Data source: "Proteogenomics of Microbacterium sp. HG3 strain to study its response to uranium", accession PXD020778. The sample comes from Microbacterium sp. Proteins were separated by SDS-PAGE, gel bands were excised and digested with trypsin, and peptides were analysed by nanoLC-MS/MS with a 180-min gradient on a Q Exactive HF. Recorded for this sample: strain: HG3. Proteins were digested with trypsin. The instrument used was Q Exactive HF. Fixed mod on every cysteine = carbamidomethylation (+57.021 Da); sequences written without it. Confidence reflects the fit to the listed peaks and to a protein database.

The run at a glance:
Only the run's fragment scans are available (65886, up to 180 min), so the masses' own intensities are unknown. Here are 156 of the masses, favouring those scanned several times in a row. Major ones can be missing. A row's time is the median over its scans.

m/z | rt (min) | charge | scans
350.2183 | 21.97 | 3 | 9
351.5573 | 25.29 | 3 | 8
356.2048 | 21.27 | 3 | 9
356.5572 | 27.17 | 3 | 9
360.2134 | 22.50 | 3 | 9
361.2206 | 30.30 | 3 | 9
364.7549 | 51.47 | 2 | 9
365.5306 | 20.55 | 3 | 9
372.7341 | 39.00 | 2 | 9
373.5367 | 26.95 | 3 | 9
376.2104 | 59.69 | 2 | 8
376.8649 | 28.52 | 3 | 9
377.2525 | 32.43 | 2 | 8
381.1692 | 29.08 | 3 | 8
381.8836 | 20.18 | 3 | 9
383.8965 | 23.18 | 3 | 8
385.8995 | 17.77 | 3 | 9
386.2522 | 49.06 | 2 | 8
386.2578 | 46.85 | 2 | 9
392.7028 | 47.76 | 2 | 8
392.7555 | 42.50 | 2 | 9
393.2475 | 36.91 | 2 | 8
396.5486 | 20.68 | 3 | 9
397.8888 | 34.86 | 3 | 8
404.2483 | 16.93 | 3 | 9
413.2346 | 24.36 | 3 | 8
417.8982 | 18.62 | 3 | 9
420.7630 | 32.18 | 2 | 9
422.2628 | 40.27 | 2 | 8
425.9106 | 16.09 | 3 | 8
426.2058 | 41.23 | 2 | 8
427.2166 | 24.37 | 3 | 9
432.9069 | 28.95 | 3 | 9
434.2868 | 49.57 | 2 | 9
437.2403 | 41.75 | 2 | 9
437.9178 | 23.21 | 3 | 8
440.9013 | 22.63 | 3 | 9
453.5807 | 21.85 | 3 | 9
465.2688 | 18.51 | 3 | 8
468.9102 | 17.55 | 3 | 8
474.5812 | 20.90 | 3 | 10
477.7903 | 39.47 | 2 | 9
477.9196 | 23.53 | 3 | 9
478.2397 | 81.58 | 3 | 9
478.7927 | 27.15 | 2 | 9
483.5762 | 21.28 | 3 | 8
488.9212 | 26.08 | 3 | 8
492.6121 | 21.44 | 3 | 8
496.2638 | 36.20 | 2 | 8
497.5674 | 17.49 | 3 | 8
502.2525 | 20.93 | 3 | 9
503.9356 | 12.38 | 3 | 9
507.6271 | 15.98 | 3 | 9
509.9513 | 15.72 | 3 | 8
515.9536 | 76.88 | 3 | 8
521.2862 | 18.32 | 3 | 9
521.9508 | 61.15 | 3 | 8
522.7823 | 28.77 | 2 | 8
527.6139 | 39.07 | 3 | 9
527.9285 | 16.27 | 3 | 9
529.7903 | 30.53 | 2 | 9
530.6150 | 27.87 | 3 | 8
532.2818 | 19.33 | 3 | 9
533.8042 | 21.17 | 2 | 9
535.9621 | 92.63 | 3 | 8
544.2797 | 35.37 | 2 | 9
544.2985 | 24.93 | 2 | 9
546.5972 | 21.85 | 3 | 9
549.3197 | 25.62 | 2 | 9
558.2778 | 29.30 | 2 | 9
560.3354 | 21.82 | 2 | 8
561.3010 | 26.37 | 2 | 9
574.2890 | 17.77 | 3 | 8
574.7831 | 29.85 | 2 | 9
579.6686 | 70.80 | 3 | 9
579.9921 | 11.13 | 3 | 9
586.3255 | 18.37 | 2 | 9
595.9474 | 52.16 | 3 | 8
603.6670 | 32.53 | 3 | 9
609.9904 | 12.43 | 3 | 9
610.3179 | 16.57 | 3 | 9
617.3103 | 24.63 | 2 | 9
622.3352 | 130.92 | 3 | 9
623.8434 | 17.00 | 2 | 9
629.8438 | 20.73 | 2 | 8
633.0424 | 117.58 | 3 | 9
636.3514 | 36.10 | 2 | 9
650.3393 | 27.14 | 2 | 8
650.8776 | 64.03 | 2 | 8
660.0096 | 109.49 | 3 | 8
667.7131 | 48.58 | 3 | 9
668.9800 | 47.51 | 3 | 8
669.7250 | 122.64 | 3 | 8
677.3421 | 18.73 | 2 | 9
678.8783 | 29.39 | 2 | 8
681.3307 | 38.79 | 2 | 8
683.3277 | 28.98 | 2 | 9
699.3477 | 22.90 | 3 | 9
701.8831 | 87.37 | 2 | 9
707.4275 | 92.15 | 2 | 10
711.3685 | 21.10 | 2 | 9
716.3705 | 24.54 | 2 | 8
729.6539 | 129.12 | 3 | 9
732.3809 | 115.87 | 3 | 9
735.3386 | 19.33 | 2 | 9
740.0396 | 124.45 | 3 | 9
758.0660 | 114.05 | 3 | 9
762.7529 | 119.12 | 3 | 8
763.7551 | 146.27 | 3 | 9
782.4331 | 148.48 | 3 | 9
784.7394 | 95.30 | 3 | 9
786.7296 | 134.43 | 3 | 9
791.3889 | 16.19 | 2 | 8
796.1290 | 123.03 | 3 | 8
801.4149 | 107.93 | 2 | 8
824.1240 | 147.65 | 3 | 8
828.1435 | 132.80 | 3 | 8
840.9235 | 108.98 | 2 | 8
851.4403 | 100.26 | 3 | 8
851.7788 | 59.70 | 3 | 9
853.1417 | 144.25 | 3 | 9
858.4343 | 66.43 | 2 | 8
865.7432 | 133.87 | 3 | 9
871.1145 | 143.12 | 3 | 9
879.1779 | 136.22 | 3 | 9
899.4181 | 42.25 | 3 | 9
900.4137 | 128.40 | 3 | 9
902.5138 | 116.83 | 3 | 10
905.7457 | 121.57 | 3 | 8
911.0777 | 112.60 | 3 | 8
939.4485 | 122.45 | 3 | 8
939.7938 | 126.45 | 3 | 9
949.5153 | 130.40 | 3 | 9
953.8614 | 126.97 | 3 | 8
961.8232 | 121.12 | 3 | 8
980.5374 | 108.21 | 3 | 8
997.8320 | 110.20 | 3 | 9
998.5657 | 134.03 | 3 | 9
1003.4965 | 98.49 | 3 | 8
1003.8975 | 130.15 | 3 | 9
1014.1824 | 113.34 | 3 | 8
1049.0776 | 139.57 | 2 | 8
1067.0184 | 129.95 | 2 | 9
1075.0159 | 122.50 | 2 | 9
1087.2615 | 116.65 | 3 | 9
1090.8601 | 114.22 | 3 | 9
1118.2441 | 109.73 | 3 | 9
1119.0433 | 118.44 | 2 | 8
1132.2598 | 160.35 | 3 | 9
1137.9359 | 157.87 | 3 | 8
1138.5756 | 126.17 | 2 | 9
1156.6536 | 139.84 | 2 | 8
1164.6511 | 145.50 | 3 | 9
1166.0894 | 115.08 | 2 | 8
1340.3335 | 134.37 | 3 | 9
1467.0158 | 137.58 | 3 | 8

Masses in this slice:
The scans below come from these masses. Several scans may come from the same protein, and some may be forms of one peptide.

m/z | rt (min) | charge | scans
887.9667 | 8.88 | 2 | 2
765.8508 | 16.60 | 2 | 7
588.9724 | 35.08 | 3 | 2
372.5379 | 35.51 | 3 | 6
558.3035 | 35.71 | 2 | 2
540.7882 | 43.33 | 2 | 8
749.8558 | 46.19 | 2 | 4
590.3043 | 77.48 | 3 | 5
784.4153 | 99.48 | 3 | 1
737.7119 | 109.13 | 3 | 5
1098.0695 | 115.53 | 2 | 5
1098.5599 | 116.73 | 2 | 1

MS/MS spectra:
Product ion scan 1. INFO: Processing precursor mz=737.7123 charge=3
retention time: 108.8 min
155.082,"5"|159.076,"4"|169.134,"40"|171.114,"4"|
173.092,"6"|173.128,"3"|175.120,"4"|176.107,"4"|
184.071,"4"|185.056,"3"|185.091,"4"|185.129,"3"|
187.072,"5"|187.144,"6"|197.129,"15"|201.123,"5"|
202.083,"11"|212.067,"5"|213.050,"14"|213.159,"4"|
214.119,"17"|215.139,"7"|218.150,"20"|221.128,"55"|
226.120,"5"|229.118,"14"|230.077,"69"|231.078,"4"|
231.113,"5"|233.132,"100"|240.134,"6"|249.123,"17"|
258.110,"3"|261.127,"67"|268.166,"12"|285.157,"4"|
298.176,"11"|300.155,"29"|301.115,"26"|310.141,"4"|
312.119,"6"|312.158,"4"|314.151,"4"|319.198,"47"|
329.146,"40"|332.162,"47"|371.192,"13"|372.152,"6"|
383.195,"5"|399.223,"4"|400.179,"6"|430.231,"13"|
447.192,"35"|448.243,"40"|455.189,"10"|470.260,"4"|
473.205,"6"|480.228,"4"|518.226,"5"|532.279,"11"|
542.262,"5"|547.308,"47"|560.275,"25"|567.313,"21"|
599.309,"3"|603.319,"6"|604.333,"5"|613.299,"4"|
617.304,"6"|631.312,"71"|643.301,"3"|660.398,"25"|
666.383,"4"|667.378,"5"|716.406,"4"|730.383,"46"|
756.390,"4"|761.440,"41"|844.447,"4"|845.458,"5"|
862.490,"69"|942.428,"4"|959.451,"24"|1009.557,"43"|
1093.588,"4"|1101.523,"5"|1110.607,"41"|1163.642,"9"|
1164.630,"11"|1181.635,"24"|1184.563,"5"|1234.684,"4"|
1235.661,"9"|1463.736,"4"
Peaks accounted for: 218.150 = y2 +AK, 319.198 = y3 +T, 448.243 = y4 +E, 547.308 = y5 +V, 660.398 = y6 +L, 761.440 = y7 +T, 862.490 = y8 +T, 1009.557 = y9 +F, 1110.607 = y10 +T, 1181.635 = y11 +A, 261.127 = b2 +M[+15.9949]L, 332.162 = b3 +A, 447.192 = b4 +D, 560.275 = b5 +L, 631.312 = b6 +A, 730.383 = b7 +V, 959.451 = b9 +ND, 1101.523 = b11 +AA, 201.123 = y2-NH3, 430.231 = y4-H2O, 845.458 = y8-NH3, 1093.588 = y10-NH3, 1163.642 = y11-H2O, 1235.661 = y12-NH3, 1463.736 = y14-H2O, 197.129 = b2-CH4SO, 268.166 = b3-CH4SO, 314.151 = b3-H2O, 383.195 = b4-CH4SO, 542.262 = b5-H2O, 567.313 = b6-CH4SO, 613.299 = b6-H2O, 666.383 = b7-CH4SO, 942.428 = b9-NH3, 1184.563 = b12-H2O, 233.132 = a2, 532.279 = a5, 603.319 = a6, 155.082 = internal AT-H2O, 159.076 = internal AD-CO, 171.114 = internal AV, 173.092 = internal AT, 185.129 = internal LA, 187.072 = internal AD, 187.144 = internal TL-CO, 202.083 = internal ND-CO, 213.159 = internal LV, 214.119 = internal VN, 215.139 = internal TL, 221.128 = internal TF-CO, 229.118 = internal DL, 230.077 = internal ND, 231.113 = internal TF-H2O, 249.123 = internal TF, 258.110 = internal DAA, 285.157 = internal AVN, 300.155 = internal LAD, 301.115 = internal NDA, 329.146 = internal VND, 371.192 = internal ADLA, 372.152 = internal NDAA, 399.223 = internal DLAV, 231.078 = internal ND 13C
Rank 1: M[+15.9949]LADLAVNDAATFTTLVETAK, secure

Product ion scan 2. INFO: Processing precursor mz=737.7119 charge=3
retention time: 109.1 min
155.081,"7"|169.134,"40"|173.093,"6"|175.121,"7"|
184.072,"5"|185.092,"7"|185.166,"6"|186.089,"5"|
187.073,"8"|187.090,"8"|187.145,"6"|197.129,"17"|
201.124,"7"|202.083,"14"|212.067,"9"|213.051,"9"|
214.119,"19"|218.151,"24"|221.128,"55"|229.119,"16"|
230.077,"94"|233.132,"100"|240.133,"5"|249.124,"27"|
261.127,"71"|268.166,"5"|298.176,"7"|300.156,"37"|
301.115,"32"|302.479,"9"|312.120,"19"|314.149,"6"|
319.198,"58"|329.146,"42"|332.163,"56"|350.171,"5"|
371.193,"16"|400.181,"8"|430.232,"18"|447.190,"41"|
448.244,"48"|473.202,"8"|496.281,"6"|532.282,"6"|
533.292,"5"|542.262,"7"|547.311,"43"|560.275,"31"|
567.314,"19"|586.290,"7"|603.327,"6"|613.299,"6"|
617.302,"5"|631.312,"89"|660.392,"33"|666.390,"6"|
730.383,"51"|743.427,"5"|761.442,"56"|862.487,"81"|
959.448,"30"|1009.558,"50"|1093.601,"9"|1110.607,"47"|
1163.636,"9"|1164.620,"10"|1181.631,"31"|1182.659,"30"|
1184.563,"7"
The same precursor as scan 1 and at about the same time. Recurring here: scan 1's y4, y5, y6, y7, y8, y9, y10 and y11.
Peaks accounted for: 218.151 = y2 +AK, 319.198 = y3 +T, 448.244 = y4 +E, 547.311 = y5 +V, 660.392 = y6 +L, 761.442 = y7 +T, 862.487 = y8 +T, 1009.558 = y9 +F, 1110.607 = y10 +T, 1181.631 = y11 +A, 261.127 = b2 +M[+15.9949]L, 332.163 = b3 +A, 447.190 = b4 +D, 560.275 = b5 +L, 631.312 = b6 +A, 730.383 = b7 +V, 959.448 = b9 +ND, 201.124 = y2-NH3, 430.232 = y4-H2O, 743.427 = y7-H2O, 496.281 = y9-H2O²⁺, 1163.636 = y11-H2O, 1164.620 = y11-NH3, 197.129 = b2-CH4SO, 268.166 = b3-CH4SO, 314.149 = b3-H2O, 542.262 = b5-H2O, 567.314 = b6-CH4SO, 613.299 = b6-H2O, 1184.563 = b12-H2O, 233.132 = a2, 532.282 = a5, 155.081 = internal AT-H2O, 173.093 = internal AT, 187.073 = internal AD, 202.083 = internal ND-CO, 214.119 = internal VN, 221.128 = internal TF-CO, 229.119 = internal DL, 230.077 = internal ND, 249.124 = internal TF, 300.156 = internal LAD, 301.115 = internal NDA, 329.146 = internal VND, 350.171 = internal TFT, 371.193 = internal ADLA, 400.181 = internal AVND
Rank 1: M[+15.9949]LADLAVNDAATFTTLVETAK, secure

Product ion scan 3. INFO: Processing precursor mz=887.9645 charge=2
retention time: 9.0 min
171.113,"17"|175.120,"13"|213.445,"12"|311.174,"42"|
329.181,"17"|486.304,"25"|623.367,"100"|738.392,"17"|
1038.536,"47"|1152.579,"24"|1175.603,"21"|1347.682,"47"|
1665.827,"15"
Peaks accounted for: 175.120 = y1 +R, 486.304 = y4 +PLT, 623.367 = y5 +H, 738.392 = y6 +D, 1038.536 = y9 +SNV, 1175.603 = y10 +H, 1347.682 = y12 +AT, 171.113 = b2 +AV, 329.181 = b4 +SA, 1152.579 = b12, 311.174 = b4-H2O
Rank 1: AVSAVATHSNVDHPLTR, secure

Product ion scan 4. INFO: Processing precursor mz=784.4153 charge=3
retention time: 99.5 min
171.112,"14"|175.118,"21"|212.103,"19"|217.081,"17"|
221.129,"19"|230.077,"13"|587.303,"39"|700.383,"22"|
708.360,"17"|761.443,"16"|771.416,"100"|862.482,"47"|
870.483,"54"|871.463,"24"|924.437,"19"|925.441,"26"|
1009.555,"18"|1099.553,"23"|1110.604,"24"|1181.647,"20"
Against scan 1, this peptide measures about 140.11 Da heavier. The peaks in common include that scan's y7, y8, y9, y10 and y11. Shifted by that mass: that scan's b4 to 587.303 (b5 here), b5 to 700.383 (b6 here), b6 to 771.416 (b7 here), b7 to 870.483 (b8 here), b9 to 1099.553 (b10 here).
Peaks accounted for: 761.443 = y7, 862.482 = y8 +T, 1009.555 = y9 +F, 1110.604 = y10 +T, 1181.647 = y11 +A, 587.303 = b5, 700.383 = b6 +L, 771.416 = b7 +A, 870.483 = b8 +V, 1099.553 = b10 +ND, 171.112 = internal AV, 230.077 = internal ND
Rank 1: RMLADLAVNDAATFTTLVETAK, probable

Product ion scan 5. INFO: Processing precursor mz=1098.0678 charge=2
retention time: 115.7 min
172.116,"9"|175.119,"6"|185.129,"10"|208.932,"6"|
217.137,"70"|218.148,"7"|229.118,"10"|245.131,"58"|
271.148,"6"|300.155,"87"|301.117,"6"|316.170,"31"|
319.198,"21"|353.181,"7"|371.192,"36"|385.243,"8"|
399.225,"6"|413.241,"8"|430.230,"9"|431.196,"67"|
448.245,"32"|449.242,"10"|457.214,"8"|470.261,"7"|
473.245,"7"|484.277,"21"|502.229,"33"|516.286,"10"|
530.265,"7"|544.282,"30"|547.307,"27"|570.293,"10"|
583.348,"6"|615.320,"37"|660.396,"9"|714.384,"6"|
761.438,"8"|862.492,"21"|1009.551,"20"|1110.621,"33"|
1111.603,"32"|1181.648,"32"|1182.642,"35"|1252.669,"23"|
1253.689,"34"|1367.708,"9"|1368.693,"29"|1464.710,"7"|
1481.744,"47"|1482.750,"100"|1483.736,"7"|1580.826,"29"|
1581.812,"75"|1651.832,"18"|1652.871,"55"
Relative to scan 2, the neutral mass is about 15.99 Da lighter. The peaks in common include that scan's y4, y5, y6, y7, y8, y9, y10 and y11. Shifted by that mass: scan 2's b2 to 245.131, b3 to 316.170, b4 to 431.196, b5 to 544.282, b6 to 615.320.
Peaks accounted for: 218.148 = y2 +AK, 319.198 = y3 +T, 448.245 = y4 +E, 547.307 = y5 +V, 660.396 = y6 +L, 761.438 = y7 +T, 862.492 = y8 +T, 1009.551 = y9 +F, 1110.621 = y10 +T, 1181.648 = y11 +A, 1252.669 = y12 +A, 1367.708 = y13 +D, 1481.744 = y14 +N, 1580.826 = y15 +V, 1651.832 = y16 +A, 245.131 = b2 +ML, 316.170 = b3 +A, 431.196 = b4 +D, 544.282 = b5 +L, 615.320 = b6 +A, 714.384 = b7 +V, 430.230 = y4-H2O, 1464.710 = y14-NH3, 217.137 = a2, 516.286 = a5, 185.129 = internal LA, 229.118 = internal DL, 300.155 = internal LAD, 301.117 = internal NDA, 371.192 = internal ADLA, 399.225 = internal DLAV, 413.241 = internal LADL, 1182.642 = y11 13C
Rank 1: MLADLAVNDAATFTTLVETAK, secure

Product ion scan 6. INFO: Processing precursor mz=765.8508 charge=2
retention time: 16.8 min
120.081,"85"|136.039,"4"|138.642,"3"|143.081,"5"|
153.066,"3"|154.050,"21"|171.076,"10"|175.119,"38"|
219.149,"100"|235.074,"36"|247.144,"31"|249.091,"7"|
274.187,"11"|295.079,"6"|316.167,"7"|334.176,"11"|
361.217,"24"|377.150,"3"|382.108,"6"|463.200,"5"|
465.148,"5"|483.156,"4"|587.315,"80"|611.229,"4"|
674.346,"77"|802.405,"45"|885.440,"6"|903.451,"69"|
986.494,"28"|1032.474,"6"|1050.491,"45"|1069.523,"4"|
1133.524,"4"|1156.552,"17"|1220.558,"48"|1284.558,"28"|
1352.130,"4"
Peaks accounted for: 175.119 = y1 +R, 274.187 = y2 +V, 361.217 = y3 +S, 587.315 = y5 +PE, 674.346 = y6 +S, 802.405 = y7 +Q, 903.451 = y8 +T, 1050.491 = y9 +M[+15.9949], 1284.558 = y11 +SM[+15.9949], 247.144 = b2 +FV, 334.176 = b3 +S, 885.440 = y8-H2O, 986.494 = y9-CH4SO, 1032.474 = y9-H2O, 1133.524 = y10-CH4SO, 1220.558 = y11-CH4SO, 316.167 = b3-H2O, 463.200 = b4-H2O, 219.149 = a2, 235.074 = internal SM[+15.9949], 249.091 = internal M[+15.9949]T, 295.079 = internal M[+15.9949]M[+15.9949], 377.150 = internal M[+15.9949]TQ, 382.108 = internal SM[+15.9949]M[+15.9949], 483.156 = internal SM[+15.9949]M[+15.9949]T, 120.081 = F immonium
Rank 1: FVSM[+15.9949]M[+15.9949]TQSPESVR, secure

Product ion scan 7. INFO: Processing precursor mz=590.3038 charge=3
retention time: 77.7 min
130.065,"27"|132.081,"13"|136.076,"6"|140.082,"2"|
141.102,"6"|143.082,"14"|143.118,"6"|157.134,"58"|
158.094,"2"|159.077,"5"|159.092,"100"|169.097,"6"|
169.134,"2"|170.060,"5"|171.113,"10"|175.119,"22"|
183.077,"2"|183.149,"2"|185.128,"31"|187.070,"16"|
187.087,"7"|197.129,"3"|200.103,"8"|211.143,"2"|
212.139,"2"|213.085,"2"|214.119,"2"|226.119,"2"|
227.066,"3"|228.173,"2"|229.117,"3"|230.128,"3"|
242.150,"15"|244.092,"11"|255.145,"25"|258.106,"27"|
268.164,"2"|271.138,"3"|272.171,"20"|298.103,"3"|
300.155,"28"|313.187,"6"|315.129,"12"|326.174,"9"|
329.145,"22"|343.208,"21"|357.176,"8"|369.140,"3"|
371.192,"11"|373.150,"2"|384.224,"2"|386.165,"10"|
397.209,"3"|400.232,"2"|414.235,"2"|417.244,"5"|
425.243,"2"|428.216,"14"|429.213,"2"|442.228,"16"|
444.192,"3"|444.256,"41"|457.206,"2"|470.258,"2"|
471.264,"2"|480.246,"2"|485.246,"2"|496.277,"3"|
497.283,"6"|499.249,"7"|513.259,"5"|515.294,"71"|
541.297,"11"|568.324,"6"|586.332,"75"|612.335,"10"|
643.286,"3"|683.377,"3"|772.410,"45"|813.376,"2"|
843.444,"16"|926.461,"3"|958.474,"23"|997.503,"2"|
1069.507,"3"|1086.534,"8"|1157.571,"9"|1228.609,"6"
Peaks accounted for: 175.119 = y1 +R, 272.171 = y2 +P, 343.208 = y3 +A, 444.256 = y4 +T, 515.294 = y5 +A, 586.332 = y6 +A, 772.410 = y7 +W, 843.444 = y8 +A, 958.474 = y9 +D, 1086.534 = y10 +Q, 1157.571 = y11 +A, 1228.609 = y12 +A, 185.128 = b2 +AL, 300.155 = b3 +D, 371.192 = b4 +A, 442.228 = b5 +A, 541.297 = b6 +V, 612.335 = b7 +A, 683.377 = b8 +A, 926.461 = b10 +QD, 997.503 = b11 +A, 158.094 = y1-NH3, 255.145 = y2-NH3, 214.119 = y4-NH3²⁺, 497.283 = y5-H2O, 568.324 = y6-H2O, 1069.507 = y10-NH3, 157.134 = a2, 414.235 = a5, 141.102 = internal AP-CO, 143.082 = internal AA, 143.118 = internal AV-CO, 159.077 = internal DA-CO, 169.097 = internal AP, 171.113 = internal AV, 187.070 = internal DA, 200.103 = internal AQ, 229.117 = internal LD, 242.150 = internal AAV, 244.092 = internal QD, 271.138 = internal AAQ, 313.187 = internal AAVA, 315.129 = internal AQD, 357.176 = internal DAAV, 373.150 = internal DAW, 386.165 = internal AAQD, 159.092 = W immonium
Rank 1: ALDAAVAAQDAWAATAPR, secure

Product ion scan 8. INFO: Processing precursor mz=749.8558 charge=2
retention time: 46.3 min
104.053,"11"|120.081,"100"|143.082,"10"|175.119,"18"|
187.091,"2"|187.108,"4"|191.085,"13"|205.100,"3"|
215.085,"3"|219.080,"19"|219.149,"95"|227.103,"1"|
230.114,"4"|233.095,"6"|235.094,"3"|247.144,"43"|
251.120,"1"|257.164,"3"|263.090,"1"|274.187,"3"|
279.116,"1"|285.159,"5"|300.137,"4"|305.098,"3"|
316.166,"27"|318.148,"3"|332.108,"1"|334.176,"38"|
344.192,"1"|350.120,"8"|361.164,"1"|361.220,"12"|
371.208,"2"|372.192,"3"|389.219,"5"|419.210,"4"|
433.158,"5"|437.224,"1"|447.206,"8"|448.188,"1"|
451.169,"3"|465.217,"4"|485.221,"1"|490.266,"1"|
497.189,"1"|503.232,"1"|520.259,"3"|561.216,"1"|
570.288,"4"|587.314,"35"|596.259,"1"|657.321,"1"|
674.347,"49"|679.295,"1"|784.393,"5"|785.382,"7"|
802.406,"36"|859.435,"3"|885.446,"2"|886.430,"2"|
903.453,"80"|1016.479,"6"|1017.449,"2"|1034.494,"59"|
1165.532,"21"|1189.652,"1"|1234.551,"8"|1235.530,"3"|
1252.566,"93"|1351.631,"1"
Compared with scan 6, this peptide measures about 31.99 Da lighter. Shared peaks include scan 6's b3, y1, y2, y3, y5, y6, y7 and y8. Moved by the same mass: that scan's y11 to 1252.566.
Peaks accounted for: 175.119 = y1 +R, 274.187 = y2 +V, 361.220 = y3 +S, 490.266 = y4 +E, 587.314 = y5 +P, 674.347 = y6 +S, 802.406 = y7 +Q, 903.453 = y8 +T, 1034.494 = y9 +M, 1165.532 = y10 +M, 1252.566 = y11 +S, 1351.631 = y12 +V, 247.144 = b2 +FV, 334.176 = b3 +S, 465.217 = b4 +M, 596.259 = b5 +M, 257.164 = y2-NH3, 344.192 = y3-NH3, 570.288 = y5-NH3, 657.321 = y6-NH3, 784.393 = y7-H2O, 785.382 = y7-NH3, 885.446 = y8-H2O, 886.430 = y8-NH3, 1016.479 = y9-H2O, 1234.551 = y11-H2O, 1235.530 = y11-NH3, 316.166 = b3-H2O, 447.206 = b4-H2O, 679.295 = b6-H2O, 219.149 = a2, 437.224 = a4, 187.108 = internal VS, 191.085 = internal SM-CO, 205.100 = internal MT-CO, 215.085 = internal MT-H2O, 219.080 = internal SM, 227.103 = internal PE, 230.114 = internal TQ, 233.095 = internal MT, 235.094 = internal MM-CO, 263.090 = internal MM, 300.137 = internal VSM-H2O, 318.148 = internal VSM, 332.108 = internal SMM-H2O, 350.120 = internal SMM, 448.188 = internal MTQS, 451.169 = internal SMMT, 104.053 = M immonium, 120.081 = F immonium
Rank 1: FVSMMTQSPESVR, secure

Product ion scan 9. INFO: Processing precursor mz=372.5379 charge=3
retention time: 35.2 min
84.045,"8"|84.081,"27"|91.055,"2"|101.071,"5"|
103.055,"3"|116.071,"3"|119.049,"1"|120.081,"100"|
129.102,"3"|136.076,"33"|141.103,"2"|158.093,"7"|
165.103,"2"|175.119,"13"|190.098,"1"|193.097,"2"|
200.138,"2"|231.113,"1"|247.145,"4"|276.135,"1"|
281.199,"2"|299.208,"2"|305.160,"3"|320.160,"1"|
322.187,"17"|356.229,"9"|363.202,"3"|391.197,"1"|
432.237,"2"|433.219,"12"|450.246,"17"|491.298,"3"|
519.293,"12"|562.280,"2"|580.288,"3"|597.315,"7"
Peaks accounted for: 175.119 = y1 +R, 322.187 = y2 +F, 450.246 = y3 +Q, 597.315 = y4 +F, 200.138 = b2 +KA, 299.208 = b3 +V, 356.229 = b4 +G, 519.293 = b5 +Y, 158.093 = y1-NH3, 305.160 = y2-NH3, 432.237 = y3-H2O, 433.219 = y3-NH3, 580.288 = y4-NH3, 281.199 = b3-H2O, 141.103 = b3-H2O²⁺, 491.298 = a5, 276.135 = internal FQ, 320.160 = internal VGY, 391.197 = internal AVGY, 84.045 = Q-NH3 immonium, 84.081 = K-NH3 immonium, 101.071 = Q immonium, 120.081 = F immonium, 136.076 = Y immonium
Rank 1: KAVGYFQFR, secure

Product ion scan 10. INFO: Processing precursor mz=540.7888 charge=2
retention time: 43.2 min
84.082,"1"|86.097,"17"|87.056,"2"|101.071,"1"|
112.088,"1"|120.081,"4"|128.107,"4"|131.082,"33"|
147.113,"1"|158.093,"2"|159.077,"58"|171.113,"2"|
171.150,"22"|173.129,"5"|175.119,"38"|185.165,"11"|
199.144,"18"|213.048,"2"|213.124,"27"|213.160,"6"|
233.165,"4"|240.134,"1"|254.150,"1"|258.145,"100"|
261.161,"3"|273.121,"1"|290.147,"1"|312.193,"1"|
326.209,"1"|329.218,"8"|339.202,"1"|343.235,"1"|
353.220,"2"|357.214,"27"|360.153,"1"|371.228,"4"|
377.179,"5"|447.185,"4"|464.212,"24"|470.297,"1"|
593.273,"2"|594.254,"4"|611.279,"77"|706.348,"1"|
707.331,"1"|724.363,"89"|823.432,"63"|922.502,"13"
Peaks accounted for: 175.119 = y1 +R, 290.147 = y2 +D, 377.179 = y3 +S, 464.212 = y4 +S, 611.279 = y5 +F, 724.363 = y6 +I, 823.432 = y7 +V, 922.502 = y8 +V, 159.077 = b2 +SA, 258.145 = b3 +V, 357.214 = b4 +V, 470.297 = b5 +I, 158.093 = y1-NH3, 273.121 = y2-NH3, 360.153 = y3-NH3, 447.185 = y4-NH3, 593.273 = y5-H2O, 594.254 = y5-NH3, 706.348 = y6-H2O, 707.331 = y6-NH3, 240.134 = b3-H2O, 339.202 = b4-H2O, 131.082 = a2, 329.218 = a4, 171.113 = internal AV, 171.150 = internal VV-CO, 185.165 = internal VI-CO, 199.144 = internal VV, 213.160 = internal VI, 233.165 = internal IF-CO, 261.161 = internal IF, 86.097 = L/I immonium, 112.088 = R-NH3 immonium, 120.081 = F immonium
Rank 1: SAVVIFSSDR, secure

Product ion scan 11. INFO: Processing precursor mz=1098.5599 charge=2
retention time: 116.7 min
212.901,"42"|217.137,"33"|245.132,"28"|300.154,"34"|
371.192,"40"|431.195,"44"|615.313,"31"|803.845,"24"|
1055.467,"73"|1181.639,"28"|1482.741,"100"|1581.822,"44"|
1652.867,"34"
Relative to scan 5, the neutral mass is about 0.98 Da heavier. Recurring here: that scan's b2, b4, b6 and y11. Moved by the same mass: that scan's y14 to 1482.741, y15 to 1581.822.
Peaks accounted for: 1181.639 = y11, 1482.741 = y14 +N[+0.9840]DA, 1581.822 = y15 +V, 1652.867 = y16 +A, 245.132 = b2 +ML, 431.195 = b4 +AD, 615.313 = b6 +LA, 217.137 = a2, 300.154 = internal LAD, 371.192 = internal ADLA
Rank 1: MLADLAVN[+0.9840]DAATFTTLVETAK, probable

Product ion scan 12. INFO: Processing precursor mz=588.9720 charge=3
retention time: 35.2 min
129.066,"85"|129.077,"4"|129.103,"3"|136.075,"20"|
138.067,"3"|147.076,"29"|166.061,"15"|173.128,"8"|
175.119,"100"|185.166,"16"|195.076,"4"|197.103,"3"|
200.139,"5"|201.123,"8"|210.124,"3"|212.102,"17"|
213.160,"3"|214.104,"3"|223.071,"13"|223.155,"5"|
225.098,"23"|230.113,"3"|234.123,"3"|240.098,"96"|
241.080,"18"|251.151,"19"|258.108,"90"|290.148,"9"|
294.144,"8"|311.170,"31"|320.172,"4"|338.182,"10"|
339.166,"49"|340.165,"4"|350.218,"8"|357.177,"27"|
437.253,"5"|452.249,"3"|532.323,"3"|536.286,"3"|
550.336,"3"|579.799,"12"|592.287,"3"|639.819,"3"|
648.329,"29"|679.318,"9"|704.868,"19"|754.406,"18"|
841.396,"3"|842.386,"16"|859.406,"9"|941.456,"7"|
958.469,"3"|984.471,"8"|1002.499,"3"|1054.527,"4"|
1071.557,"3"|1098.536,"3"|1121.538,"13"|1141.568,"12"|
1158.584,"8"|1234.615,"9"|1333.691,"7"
Peaks accounted for: 175.119 = y1 +R, 290.148 = y2 +D, 859.406 = y6, 958.469 = y7 +V, 1071.557 = y8 +L, 536.286 = y8²⁺, 1158.584 = y9 +S, 579.799 = y9²⁺, 648.329 = y10²⁺ +H, 704.868 = y11²⁺ +I, 754.406 = y12²⁺ +V, 258.108 = b2 +EQ, 357.177 = b3 +V, 592.287 = y4-NH3, 679.318 = y5-NH3, 340.165 = y5-NH3²⁺, 841.396 = y6-H2O, 842.386 = y6-NH3, 941.456 = y7-NH3, 1054.527 = y8-NH3, 1141.568 = y9-NH3, 639.819 = y10-NH3²⁺, 240.098 = b2-H2O, 241.080 = b2-NH3, 339.166 = b3-H2O, 452.249 = b4-H2O, 230.113 = a2, 173.128 = internal SL-CO, 185.166 = internal VI-CO, 197.103 = internal HS-CO, 201.123 = internal SL, 213.160 = internal VI, 223.155 = internal IH-CO, 225.098 = internal HS, 251.151 = internal IH, 320.172 = internal YR, 338.182 = internal IHS, 350.218 = internal VIH, 437.253 = internal VIHS, 136.075 = Y immonium
Rank 1: EQVIHSLVYSYRDR, secure

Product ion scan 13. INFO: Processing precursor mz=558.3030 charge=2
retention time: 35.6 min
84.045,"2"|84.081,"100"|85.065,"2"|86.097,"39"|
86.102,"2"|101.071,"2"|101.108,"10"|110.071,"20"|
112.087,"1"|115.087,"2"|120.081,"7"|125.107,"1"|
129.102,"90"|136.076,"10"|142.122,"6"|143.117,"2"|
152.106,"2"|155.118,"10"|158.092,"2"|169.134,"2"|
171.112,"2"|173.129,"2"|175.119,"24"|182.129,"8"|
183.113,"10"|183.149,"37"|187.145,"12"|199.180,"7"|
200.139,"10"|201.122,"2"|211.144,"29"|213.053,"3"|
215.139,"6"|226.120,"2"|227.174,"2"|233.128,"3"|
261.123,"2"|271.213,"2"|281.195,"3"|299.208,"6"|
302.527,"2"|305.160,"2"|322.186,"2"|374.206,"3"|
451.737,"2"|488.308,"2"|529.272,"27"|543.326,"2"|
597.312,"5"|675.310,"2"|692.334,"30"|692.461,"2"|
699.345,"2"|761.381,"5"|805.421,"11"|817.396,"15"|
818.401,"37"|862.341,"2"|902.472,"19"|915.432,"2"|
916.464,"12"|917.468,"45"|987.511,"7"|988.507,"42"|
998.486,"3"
Same neutral mass as scan 9, at another charge and at about the same time. Shared peaks include scan 9's b2, b3, y1, y2 and y4.
Peaks accounted for: 175.119 = y1 +R, 322.186 = y2 +F, 597.312 = y4 +FQ, 817.396 = y6 +GY, 916.464 = y7 +V, 987.511 = y8 +A, 200.139 = b2 +KA, 299.208 = b3 +V, 158.092 = y1-NH3, 305.160 = y2-NH3, 182.129 = b2-H2O, 183.113 = b2-NH3, 281.195 = b3-H2O, 101.108 = a1, 271.213 = a3, 84.045 = Q-NH3 immonium, 84.081 = K-NH3 immonium, 101.071 = Q immonium, 112.087 = R-NH3 immonium, 120.081 = F immonium, 136.076 = Y immonium
Rank 1: KAVGYFQFR, secure
Likely also present: LTPLYPQER [z=2] - 215.139 = b2, 529.272 = y4, 692.334 = y5, 805.421 = y6, 902.472 = y7

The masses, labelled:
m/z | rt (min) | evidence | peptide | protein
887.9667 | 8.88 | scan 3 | AVSAVATHSNVDHPLTR | F0F1 ATP synthase subunit gamma (A0ACD4B256)
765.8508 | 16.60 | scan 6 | FVSM[+15.9949]M[+15.9949]TQSPESVR | F0F1 ATP synthase subunit gamma (A0ACD4B256)
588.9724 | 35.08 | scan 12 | EQVIHSLVYSYRDR | rplT
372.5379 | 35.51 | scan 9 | KAVGYFQFR | F0F1 ATP synthase subunit gamma (A0ACD4B256)
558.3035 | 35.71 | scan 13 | KAVGYFQFR | F0F1 ATP synthase subunit gamma (A0ACD4B256)
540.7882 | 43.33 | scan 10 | SAVVIFSSDR | F0F1 ATP synthase subunit gamma (A0ACD4B256)
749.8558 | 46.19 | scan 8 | FVSMMTQSPESVR | F0F1 ATP synthase subunit gamma (A0ACD4B256)
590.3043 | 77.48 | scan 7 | ALDAAVAAQDAWAATAPR | -
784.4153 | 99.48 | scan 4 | RMLADLAVNDAATFTTLVETAK | rplT
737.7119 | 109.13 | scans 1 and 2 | M[+15.9949]LADLAVNDAATFTTLVETAK | rplT
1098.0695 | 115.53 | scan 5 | MLADLAVNDAATFTTLVETAK | rplT
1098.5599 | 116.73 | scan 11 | MLADLAVN[+0.9840]DAATFTTLVETAK | rplT

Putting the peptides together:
- Scans 1, 2, 4, 5, 11 and 12: 3 peptides of Large ribosomal subunit protein bL20 (rplT, A0A4Y4B6B8, Microbacterium maritypicum). These scans cover residues 37-50 and 93-114 of its 128 residues.
- Scans 3, 6, 8, 9, 10 and 13: 4 peptides of F0F1 ATP synthase subunit gamma (NMQ05_10725, A0ACD4B256, Microbacterium maritypicum). These scans cover residues 53-69, 77-86, 122-130 and 180-192 of its 298 residues.